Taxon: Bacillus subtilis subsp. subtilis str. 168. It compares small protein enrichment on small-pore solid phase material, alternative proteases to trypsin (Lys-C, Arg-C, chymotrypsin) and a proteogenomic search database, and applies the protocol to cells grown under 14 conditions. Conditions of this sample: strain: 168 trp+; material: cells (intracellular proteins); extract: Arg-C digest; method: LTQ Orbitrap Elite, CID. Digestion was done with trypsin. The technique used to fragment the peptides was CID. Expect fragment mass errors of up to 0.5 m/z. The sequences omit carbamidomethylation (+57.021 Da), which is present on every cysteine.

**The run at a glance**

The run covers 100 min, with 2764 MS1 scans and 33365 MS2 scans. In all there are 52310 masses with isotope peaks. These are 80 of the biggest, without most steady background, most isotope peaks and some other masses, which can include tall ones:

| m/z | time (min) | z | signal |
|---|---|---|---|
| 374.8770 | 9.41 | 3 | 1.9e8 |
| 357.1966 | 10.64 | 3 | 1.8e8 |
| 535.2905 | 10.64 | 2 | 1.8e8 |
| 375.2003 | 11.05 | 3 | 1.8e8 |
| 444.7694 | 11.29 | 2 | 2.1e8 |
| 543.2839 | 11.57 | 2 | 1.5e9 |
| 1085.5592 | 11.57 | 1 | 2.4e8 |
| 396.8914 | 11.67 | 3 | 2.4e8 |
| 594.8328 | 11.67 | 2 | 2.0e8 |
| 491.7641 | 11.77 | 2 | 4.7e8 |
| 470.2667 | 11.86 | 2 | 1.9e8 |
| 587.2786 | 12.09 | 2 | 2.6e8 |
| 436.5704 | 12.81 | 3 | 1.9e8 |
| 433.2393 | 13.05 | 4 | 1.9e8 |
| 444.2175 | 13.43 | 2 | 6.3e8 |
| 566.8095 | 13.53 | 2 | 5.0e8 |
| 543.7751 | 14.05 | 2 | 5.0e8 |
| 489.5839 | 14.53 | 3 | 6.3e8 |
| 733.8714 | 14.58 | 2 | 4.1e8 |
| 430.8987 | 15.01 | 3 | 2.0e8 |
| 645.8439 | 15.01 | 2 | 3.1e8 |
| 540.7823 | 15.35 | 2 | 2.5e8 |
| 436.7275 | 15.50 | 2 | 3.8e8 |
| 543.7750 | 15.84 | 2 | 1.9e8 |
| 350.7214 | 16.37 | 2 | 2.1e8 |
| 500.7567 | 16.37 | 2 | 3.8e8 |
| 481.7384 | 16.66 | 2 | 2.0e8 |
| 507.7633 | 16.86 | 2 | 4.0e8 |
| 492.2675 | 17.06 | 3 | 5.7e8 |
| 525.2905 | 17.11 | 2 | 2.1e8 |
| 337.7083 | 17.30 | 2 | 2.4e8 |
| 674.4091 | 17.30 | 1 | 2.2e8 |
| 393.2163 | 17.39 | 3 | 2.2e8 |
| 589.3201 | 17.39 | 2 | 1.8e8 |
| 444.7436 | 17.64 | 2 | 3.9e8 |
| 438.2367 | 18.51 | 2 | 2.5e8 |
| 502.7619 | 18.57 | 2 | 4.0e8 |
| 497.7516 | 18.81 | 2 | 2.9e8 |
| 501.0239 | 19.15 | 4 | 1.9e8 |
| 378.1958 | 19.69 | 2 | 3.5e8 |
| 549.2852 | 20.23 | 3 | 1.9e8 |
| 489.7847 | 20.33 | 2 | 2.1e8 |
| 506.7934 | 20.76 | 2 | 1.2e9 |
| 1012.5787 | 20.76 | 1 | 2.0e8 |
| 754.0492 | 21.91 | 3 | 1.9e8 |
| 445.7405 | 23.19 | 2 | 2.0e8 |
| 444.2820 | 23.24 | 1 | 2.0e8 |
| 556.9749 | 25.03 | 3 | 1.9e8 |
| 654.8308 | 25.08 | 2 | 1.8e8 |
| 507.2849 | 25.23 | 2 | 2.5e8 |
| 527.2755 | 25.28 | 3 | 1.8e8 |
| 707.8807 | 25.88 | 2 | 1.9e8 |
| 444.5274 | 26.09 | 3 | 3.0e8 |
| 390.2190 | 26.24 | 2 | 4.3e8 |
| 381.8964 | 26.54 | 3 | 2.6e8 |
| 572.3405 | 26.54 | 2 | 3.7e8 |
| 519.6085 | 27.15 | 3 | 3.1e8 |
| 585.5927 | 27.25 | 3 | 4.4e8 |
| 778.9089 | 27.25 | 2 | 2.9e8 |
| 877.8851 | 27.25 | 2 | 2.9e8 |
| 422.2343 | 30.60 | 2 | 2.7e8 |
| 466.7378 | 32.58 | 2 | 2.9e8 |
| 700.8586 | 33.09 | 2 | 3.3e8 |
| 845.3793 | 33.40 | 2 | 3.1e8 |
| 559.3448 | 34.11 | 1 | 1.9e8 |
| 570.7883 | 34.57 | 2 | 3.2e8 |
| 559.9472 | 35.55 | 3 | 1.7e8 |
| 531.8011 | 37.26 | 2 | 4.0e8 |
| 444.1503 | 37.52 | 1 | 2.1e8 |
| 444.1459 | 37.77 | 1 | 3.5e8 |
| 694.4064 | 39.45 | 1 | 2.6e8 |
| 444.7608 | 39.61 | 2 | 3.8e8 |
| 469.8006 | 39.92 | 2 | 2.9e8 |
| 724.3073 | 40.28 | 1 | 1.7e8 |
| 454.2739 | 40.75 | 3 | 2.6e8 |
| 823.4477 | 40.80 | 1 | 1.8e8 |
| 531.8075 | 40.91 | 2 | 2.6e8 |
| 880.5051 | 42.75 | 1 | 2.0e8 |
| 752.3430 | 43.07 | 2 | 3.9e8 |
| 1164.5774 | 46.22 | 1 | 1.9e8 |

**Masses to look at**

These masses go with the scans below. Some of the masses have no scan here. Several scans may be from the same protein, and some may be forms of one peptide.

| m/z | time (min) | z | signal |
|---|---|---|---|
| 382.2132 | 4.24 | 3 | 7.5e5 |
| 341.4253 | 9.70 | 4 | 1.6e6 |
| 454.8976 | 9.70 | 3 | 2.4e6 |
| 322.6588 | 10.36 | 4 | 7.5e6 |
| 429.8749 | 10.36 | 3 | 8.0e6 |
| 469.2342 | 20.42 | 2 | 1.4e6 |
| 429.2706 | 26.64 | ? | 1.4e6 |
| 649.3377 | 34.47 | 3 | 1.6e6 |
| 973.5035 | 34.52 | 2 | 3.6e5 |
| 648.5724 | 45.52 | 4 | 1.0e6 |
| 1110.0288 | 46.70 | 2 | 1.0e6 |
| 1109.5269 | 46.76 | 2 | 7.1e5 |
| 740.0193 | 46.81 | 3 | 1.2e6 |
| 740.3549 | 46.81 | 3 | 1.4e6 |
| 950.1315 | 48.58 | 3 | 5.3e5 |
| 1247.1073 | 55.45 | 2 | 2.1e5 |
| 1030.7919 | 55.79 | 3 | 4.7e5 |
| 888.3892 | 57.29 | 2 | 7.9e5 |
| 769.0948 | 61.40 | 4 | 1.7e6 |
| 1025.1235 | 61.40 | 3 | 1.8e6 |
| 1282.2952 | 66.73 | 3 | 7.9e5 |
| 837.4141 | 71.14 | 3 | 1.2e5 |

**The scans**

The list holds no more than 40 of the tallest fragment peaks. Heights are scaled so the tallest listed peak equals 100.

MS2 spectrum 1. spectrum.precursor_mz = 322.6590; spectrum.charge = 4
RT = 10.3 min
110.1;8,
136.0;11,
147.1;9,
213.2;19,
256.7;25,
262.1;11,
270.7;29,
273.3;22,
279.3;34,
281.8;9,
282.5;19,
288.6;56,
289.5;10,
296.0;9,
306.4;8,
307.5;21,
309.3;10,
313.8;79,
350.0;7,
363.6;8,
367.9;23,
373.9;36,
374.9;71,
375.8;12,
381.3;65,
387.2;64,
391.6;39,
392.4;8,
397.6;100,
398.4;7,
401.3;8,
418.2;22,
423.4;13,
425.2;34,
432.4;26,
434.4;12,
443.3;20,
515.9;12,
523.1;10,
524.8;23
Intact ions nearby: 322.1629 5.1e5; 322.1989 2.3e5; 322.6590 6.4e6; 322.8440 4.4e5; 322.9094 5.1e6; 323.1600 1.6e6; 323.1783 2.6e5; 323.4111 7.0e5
Leading candidate: PAAYHSVHYDK
ID confidence: very strong
Fragment assignments: imm(H) (110.1); imm(Y) (136.0); y1 (147.1); y2 (262.1); b5(2+) (270.7); y4(2+) (281.8); b8(3+) (288.6); y6(2+) (374.9); b10(3+) (381.3); y10(3+) (397.6); y3 (425.2); b8(2+) (432.4); y7(2+) (443.3); y8(2+) (524.8)

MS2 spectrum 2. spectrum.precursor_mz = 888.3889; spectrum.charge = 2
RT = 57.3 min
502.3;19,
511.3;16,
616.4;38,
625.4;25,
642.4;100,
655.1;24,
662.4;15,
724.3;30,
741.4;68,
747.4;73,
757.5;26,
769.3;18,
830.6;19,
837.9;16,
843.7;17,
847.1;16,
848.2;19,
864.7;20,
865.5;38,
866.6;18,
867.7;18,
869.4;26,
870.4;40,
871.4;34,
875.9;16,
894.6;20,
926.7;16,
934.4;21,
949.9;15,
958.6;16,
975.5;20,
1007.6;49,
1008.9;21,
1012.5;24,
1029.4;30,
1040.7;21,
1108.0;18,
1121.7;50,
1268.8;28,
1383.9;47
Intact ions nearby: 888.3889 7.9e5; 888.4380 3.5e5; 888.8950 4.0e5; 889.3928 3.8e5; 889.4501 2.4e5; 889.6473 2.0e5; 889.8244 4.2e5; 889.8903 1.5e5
Leading candidate: M(+15.99)NMDFNLFMNDIVR
ID confidence: moderate
Alternatives: MNM(+15.99)DFNLFMNDIVR [very weak]
Too few site-determining ions to place the modification firmly.
Fragment assignments under the best match: y4 (502.3); y5 (616.4); b5 (655.1); a6 (741.4); y6 (747.4); b6 (769.3); y7 (894.6); y8 (1007.6); b8-NH3 (1012.5); b8 (1029.4); y9 (1121.7); y10 (1268.8); y11 (1383.9)

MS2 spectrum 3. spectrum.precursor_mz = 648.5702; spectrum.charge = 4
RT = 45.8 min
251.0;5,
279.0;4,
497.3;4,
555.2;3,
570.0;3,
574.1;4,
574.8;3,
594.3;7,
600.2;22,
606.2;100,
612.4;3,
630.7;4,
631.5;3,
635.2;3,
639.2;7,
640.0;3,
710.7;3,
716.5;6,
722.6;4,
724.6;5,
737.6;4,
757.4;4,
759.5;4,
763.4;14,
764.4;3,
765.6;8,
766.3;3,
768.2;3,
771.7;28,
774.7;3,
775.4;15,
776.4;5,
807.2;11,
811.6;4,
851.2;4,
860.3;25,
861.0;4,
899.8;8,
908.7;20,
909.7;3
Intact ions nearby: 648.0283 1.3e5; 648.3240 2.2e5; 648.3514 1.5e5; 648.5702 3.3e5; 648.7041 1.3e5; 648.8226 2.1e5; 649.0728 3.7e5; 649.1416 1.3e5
Leading candidate: DYFEGYPPSSPSFAILKDGKIMK with an M+1 precursor
ID confidence: strong
Fragment assignments: a2 (251.0); b2 (279.0); b4 (555.2); b5-H2O (594.3); y17-H2O(3+) (600.2); y17(3+) (606.2); y13(2+) (724.6); y14(2+) (768.2); y21(3+) or b21(3+) (771.7); b6 (775.4); b6 isotope (776.4); y15(2+) (811.6); y16(2+) (860.3); y17-H2O(2+) (899.8); y17(2+) (908.7)

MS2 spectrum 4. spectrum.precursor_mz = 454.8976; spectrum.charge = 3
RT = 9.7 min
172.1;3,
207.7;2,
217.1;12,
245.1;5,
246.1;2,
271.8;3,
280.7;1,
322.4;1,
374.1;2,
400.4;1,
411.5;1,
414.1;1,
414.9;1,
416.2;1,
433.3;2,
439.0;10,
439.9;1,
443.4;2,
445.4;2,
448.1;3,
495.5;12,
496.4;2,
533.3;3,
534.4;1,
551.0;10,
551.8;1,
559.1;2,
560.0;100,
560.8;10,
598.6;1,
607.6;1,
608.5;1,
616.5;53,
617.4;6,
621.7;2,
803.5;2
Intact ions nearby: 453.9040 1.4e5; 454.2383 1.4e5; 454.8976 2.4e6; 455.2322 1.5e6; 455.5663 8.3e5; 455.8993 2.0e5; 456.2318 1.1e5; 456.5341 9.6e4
Leading candidate: MLEGRTDEQKR
ID confidence: strong
Fragment assignments: a2 (217.1); b2 (245.1); y8(2+) (495.5); y9-H2O(2+) (551.0); y9(2+) (560.0); y10(2+) (616.5)

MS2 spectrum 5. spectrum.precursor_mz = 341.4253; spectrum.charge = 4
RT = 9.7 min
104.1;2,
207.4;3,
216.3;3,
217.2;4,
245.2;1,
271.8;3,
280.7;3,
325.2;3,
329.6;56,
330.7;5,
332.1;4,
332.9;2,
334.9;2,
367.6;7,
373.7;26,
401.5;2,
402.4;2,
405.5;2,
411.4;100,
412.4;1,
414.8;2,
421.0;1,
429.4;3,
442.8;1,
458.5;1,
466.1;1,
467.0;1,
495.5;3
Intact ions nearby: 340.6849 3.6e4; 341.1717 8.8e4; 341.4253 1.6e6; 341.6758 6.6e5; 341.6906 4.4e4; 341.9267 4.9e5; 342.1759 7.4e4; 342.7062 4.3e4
Leading candidate: MLEGRTDEQKR
ID confidence: strong
Fragment assignments: a2 (217.2); y4(2+) (280.7); y9(3+) (373.7); y10(3+) (411.4); y8(2+) (495.5)

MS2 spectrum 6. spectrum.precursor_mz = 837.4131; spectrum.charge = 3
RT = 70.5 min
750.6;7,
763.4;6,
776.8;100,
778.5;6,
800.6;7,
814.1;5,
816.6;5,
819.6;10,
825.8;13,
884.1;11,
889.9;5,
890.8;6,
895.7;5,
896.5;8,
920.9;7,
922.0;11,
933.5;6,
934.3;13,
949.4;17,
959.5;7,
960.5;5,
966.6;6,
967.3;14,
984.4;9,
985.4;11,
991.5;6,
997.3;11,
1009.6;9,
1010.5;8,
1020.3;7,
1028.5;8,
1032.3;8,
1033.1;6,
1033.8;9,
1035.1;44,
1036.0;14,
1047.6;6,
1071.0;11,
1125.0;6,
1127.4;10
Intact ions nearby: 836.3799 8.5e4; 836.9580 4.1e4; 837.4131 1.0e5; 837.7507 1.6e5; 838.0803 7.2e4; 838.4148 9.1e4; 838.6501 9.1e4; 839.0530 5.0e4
Leading candidate: QEITAAGYTELKTAEEVDEALTK
ID confidence: strong
Fragment assignments: y17(2+) (949.4); y18(2+) (984.4); y20(2+) (1071.0); y21(2+) (1127.4)

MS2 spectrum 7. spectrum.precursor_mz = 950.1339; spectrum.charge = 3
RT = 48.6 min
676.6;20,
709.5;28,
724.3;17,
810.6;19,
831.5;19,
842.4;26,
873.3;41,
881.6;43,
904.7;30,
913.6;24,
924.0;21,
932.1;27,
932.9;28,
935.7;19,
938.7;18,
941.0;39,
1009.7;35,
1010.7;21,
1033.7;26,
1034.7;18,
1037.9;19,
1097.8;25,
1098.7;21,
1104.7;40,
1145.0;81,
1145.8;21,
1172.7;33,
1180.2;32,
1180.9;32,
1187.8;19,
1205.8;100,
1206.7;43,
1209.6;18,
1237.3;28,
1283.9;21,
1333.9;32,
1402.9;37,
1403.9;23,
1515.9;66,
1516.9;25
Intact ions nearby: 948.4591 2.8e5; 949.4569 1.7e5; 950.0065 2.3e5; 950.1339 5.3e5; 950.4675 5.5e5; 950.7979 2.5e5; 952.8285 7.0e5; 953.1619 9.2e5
Leading candidate: (-17.03)-QARQEITAAGYTELKTAEEVDEALTK
ID confidence: very strong
Fragment assignments: y6 (676.6); b6 (709.5); y13(2+) (724.3); b7 (810.6); b16(2+) (873.3); b8 (881.6); y8 (904.7); y25(3+) (913.6); b9-NH3 (935.7); b10 (1009.7); b10 isotope (1010.7); y9 (1033.7); y9 isotope (1034.7); b19(2+) (1037.9); y10 (1104.7); b21(2+) (1145.0); b11 (1172.7); y11-H2O (1187.8); y11 (1205.8); y11 isotope (1206.7); y12 (1333.9); b13 (1402.9); b13 isotope (1403.9); b14 (1515.9); b14 isotope (1516.9)

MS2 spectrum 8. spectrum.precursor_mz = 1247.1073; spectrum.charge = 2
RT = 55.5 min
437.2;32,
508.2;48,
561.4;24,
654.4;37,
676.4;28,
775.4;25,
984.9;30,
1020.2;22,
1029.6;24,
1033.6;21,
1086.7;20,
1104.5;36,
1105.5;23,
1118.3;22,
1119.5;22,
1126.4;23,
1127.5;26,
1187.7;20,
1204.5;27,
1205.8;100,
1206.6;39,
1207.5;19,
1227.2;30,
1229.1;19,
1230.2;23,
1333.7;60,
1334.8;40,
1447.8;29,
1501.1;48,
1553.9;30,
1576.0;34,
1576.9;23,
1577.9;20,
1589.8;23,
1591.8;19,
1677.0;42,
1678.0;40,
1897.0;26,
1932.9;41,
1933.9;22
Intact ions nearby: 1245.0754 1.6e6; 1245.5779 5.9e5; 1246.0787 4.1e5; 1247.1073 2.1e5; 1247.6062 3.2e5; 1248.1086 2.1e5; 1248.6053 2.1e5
Compared with scan 7, the neutral mass is about 355.18 Da lighter. Recurring here: scan 7's y6, y9, y10, y11 and y12. Moved by the same mass: scan 7's b10 to 654.4 (b7 here).
Leading candidate: (-17.03)-QEITAAGYTELKTAEEVDEALTK
ID confidence: very strong
Fragment assignments: b4-H2O (437.2); y5 (561.4); b7 (654.4); y6 (676.4); y7 (775.4); y18(2+) (984.9); y19(2+) (1020.2); b10-H2O (1029.6); y9 (1033.6); y10-H2O (1086.7); y10 (1104.5); y10 isotope (1105.5); y21-H2O(2+) (1118.3); y21(2+) (1127.5); y11-H2O (1187.7); y11 (1205.8); y11 isotope (1206.6); y12 (1333.7); y12 isotope (1334.8); y14 (1576.0); y14 isotope (1576.9); b15 (1589.8); y15 (1677.0); y15 isotope (1678.0); y17 (1897.0); b18 (1932.9); b18 isotope (1933.9)

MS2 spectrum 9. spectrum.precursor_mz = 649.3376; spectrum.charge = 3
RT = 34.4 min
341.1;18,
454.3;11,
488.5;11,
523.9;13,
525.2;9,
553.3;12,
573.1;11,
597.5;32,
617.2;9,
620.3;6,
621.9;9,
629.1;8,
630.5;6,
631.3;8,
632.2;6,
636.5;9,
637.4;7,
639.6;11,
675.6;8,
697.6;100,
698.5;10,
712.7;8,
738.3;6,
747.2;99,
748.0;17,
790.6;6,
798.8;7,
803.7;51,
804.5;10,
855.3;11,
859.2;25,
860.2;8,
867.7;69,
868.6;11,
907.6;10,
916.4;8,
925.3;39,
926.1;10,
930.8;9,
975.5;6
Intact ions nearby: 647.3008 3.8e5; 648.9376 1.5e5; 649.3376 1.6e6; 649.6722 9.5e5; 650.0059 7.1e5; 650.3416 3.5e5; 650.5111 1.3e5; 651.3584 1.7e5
Leading candidate: PDQLVTVFAGQDKEATAR
ID confidence: very strong
Fragment assignments: b3 (341.1); b4 (454.3); y9(2+) (488.5); y10(2+) (523.9); b5 (553.3); y11(2+) (597.5); y17(3+) (617.2); b12(2+) (636.5); y6 (675.6); y13(2+) (697.6); y14(2+) (747.2); y7 (790.6); y15(2+) (803.7); y16(2+) (867.7); y17(2+) (925.3); y9 (975.5)

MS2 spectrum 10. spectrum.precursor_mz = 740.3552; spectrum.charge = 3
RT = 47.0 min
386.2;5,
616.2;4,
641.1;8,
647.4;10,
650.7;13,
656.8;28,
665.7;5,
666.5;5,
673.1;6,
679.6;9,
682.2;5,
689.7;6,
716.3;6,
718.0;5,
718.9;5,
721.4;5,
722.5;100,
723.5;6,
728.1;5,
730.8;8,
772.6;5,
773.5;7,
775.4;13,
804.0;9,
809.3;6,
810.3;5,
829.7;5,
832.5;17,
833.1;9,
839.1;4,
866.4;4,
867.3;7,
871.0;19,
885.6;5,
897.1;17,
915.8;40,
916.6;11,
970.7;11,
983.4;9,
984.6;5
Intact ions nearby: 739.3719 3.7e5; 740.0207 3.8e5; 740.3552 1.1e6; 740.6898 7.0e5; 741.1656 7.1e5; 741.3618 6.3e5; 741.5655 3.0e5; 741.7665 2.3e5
Leading candidate: DYFEGYPPSSPSFAILKDGK with an M+1 precursor
ID confidence: strong
Fragment assignments: y18(3+) (647.4); y14(2+) (722.5); b14(2+) (773.5); b6 (775.4); y15(2+) (804.0); y16(2+) (832.5); y17(2+) (897.1); y18(2+) (970.7)

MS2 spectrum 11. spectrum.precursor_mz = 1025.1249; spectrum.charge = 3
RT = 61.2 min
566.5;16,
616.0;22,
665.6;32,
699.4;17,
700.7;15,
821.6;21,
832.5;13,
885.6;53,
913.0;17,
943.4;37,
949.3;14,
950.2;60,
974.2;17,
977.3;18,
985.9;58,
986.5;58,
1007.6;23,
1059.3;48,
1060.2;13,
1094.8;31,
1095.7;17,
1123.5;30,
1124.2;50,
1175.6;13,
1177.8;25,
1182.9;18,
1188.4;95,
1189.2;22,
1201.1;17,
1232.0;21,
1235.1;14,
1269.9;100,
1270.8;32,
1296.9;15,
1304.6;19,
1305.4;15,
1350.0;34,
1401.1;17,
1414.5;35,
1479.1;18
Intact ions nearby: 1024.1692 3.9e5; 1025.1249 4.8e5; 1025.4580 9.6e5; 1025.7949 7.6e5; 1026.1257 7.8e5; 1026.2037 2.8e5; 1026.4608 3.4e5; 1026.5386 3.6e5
Leading candidate: HEIEGHEPMAVVAKLQEAFEEYCEEV
ID confidence: very strong
Fragment assignments: b10(2+) or b5 (566.5); b11(2+) (616.0); b12(2+) (665.6); y5 (699.4); b15(2+) (821.6); b7 (832.5); b16(2+) (885.6); b24(3+) (943.4); b17(2+) (950.2); b18(2+) (985.9); b25(3+) (986.5); y17(2+) (1007.6); b19(2+) (1059.3); b20(2+) (1123.5); y9 (1175.6); b21(2+) (1188.4); b22(2+) (1269.9); y10 (1304.6); y10 isotope (1305.4); b23(2+) (1350.0); b24(2+) (1414.5); b25(2+) (1479.1)

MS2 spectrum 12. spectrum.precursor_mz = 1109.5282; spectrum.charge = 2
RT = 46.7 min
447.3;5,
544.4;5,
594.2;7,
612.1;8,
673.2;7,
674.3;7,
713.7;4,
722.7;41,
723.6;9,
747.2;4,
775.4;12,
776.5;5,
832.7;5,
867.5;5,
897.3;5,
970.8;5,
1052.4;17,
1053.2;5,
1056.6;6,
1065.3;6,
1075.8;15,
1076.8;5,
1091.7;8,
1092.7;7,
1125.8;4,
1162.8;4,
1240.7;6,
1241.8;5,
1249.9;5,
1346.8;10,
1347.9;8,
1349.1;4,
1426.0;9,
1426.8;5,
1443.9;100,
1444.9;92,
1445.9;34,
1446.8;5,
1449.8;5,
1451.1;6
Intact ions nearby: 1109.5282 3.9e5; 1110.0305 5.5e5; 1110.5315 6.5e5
Leading candidate: DYFEGYPPSSPSFAILKDGK
ID confidence: very strong
Fragment assignments: y4 (447.3); b5-H2O (594.2); b5 (612.1); y14(2+) (722.7); b6 (775.4); b6 isotope (776.5); y16(2+) (832.7); y17(2+) (897.3); y18(2+) (970.8); y19(2+) (1052.4); b9 (1056.6); y10 (1075.8); y10 isotope (1076.8); y11 (1162.8); b11 (1240.7); b11 isotope (1241.8); y12 (1249.9); y13 (1346.8); y13 isotope (1347.9); y14-H2O (1426.0); y14 (1443.9); y14 isotope (1444.9)

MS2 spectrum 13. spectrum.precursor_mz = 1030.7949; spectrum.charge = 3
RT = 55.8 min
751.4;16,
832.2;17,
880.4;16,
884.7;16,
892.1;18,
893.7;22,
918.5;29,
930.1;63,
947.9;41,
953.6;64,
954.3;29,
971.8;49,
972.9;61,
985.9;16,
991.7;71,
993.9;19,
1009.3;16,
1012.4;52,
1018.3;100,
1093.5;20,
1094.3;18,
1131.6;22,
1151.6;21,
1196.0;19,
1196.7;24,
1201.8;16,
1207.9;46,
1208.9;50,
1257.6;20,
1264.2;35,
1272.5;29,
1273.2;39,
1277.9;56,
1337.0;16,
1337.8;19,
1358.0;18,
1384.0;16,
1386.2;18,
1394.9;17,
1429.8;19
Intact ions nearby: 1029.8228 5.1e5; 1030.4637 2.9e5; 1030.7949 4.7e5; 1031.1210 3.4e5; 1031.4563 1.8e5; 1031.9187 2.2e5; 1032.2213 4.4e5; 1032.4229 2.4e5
Leading candidate: HEIEGHEPM(+15.99)AVVAKLQEAFEEYCEEV with an M+1 precursor
ID confidence: weak
Alternatives: HEIEGHEPM(+15.99)AVVAKLQ(+0.98)EAFEEYCEEV [very weak]
A deamidated peptide is hard to tell from a heavier isotope of the unmodified one.
Fragment assignments under the best match: b7 (832.2); b16(2+) (893.7); y16(2+) (971.8); b25(3+) (991.7); b18(2+) (993.9); b20(2+) (1131.6); b21(2+) (1196.0); b22(2+) (1277.9); b23(2+) (1358.0)

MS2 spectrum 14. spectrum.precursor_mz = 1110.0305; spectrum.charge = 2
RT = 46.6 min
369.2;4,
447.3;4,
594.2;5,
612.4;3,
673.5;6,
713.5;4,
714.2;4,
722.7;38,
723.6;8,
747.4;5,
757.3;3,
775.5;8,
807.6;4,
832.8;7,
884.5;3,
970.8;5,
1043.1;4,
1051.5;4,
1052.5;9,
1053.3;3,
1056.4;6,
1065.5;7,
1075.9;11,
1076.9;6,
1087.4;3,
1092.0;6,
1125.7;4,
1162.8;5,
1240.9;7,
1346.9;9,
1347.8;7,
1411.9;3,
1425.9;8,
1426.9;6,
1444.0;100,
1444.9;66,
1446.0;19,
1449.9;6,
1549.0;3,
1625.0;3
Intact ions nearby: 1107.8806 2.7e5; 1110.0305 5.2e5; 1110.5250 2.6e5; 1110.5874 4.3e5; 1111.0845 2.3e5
Leading candidate: DYFEGYPPSSPSFAILKDGK with an M+1 precursor
ID confidence: very strong
Fragment assignments: y4 (447.3); b5-H2O (594.2); b5 (612.4); y6 (673.5); y14(2+) (722.7); a6 (747.4); b6-H2O (757.3); b6 (775.5); y16(2+) (832.8); y18(2+) (970.8); y19(2+) (1052.5); b9 (1056.4); y10 (1075.9); y10 isotope (1076.9); b10-H2O (1125.7); y11 (1162.8); b11 (1240.9); y13 (1346.9); y13 isotope (1347.8); y14-H2O (1425.9); y14 (1444.0); y14 isotope (1444.9)

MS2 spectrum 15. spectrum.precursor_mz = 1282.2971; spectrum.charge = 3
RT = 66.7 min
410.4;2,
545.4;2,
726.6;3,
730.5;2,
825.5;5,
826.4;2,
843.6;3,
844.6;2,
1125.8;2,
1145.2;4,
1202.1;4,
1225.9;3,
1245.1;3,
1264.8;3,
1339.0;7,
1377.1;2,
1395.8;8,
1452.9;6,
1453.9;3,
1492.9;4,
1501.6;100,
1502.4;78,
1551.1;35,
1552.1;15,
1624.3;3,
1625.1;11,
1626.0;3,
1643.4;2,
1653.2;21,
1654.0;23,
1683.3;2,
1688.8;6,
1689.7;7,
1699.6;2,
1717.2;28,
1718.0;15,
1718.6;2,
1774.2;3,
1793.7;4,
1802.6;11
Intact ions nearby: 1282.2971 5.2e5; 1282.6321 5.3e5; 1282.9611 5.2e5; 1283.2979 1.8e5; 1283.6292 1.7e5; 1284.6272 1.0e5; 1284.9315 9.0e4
Leading candidate: IQGIGAGFVPDILNTEVYDEIFPVKN(+0.98)EEAFEYAR
ID confidence: very weak
Fragment assignments: b8-H2O (726.6); b9-H2O (825.5); b9-H2O isotope (826.4); b9 (843.6); b9 isotope (844.6); y32(3+) (1202.1); y20(2+) (1225.9); b13-NH3 (1264.8); y25-H2O(2+) (1492.9); y25(2+) (1501.6); y26(2+) (1551.1); y27(2+) (1625.1); y28(2+) (1653.2); y29(2+) (1688.8); y30(2+) (1717.2); y31(2+) (1774.2); y32-H2O(2+) (1793.7); y32(2+) (1802.6)

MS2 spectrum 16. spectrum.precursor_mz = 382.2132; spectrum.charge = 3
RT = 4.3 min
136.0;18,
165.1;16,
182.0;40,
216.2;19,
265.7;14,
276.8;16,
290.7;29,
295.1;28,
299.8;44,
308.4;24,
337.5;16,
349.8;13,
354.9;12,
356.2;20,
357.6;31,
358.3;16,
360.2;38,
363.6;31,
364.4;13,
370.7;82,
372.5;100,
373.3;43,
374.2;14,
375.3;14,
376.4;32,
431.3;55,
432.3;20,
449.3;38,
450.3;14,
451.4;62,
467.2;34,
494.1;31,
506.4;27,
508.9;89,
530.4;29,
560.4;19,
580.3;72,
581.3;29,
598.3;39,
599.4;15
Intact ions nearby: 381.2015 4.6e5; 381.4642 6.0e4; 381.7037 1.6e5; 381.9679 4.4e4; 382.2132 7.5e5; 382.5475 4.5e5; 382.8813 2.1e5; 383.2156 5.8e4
Leading candidate: KDHYAVAGKR
ID confidence: very strong
Fragment assignments: imm(Y) (136.0); a2 or y4(2+) (216.2); y5(2+) (265.7); b5(2+) (308.4); b6(2+) (357.6); y3 (360.2); precursor-H2O(3+) (376.4); y4 (431.3); y4 isotope (432.3); y8(2+) (451.4); y9(2+) (508.9); y5 (530.4)

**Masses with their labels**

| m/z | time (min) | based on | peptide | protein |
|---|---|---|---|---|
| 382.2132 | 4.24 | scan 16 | KDHYAVAGKR | ywhB |
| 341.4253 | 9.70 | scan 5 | MLEGRTDEQKR | ywhB |
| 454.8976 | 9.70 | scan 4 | MLEGRTDEQKR | ywhB |
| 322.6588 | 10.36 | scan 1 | PAAYHSVHYDK | brxB |
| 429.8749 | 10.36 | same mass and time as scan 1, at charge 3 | PAAYHSVHYDK | brxB |
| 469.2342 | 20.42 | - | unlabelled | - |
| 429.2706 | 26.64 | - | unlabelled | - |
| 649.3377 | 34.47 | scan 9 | PDQLVTVFAGQDKEATAR | brxB |
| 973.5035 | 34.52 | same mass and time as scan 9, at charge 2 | PDQLVTVFAGQDKEATAR | brxB |
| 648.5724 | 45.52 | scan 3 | DYFEGYPPSSPSFAILKDGKIMK with an M+1 precursor | brxB |
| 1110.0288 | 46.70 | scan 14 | DYFEGYPPSSPSFAILKDGK with an M+1 precursor | brxB |
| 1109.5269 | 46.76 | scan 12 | DYFEGYPPSSPSFAILKDGK | brxB |
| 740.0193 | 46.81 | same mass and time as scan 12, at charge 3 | DYFEGYPPSSPSFAILKDGK | brxB |
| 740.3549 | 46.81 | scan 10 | DYFEGYPPSSPSFAILKDGK with an M+1 precursor | brxB |
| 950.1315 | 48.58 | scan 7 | (-17.03)-QARQEITAAGYTELKTAEEVDEALTK | brxB |
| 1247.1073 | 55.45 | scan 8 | (-17.03)-QEITAAGYTELKTAEEVDEALTK | brxB |
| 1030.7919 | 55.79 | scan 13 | HEIEGHEPM(+15.99)AVVAKLQEAFEEYCEEV with an M+1 precursor (uncertain) | brxB, if the peptide is right |
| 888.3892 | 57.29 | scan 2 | M(+15.99)NMDFNLFMNDIVR (site uncertain) | brxB |
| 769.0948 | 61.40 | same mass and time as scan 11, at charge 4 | HEIEGHEPMAVVAKLQEAFEEYCEEV | brxB |
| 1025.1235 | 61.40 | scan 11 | HEIEGHEPMAVVAKLQEAFEEYCEEV | brxB |
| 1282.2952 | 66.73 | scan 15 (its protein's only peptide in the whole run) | IQGIGAGFVPDILNTEVYDEIFPVKN(+0.98)EEAFEYAR (only a guess) | cysK, if the peptide is right (rests on one peptide) |
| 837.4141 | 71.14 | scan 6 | QEITAAGYTELKTAEEVDEALTK | brxB |

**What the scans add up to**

- Scans 1, 2, 3, 6, 7, 8, 9, 10, 11, 12 and 14: 8 peptides of Bacilliredoxin BrxB (brxB, P54534). These scans cover residues 1-40, 61-71, 73-90, 93-115 and 120-145 of its 145 residues. Scan 13 may belong here too.
- Scans 4, 5 and 16: 2 peptides of 2-hydroxymuconate tautomerase (ywhB, P70994). These scans cover residues 8-18 and 48-57 of its 62 residues.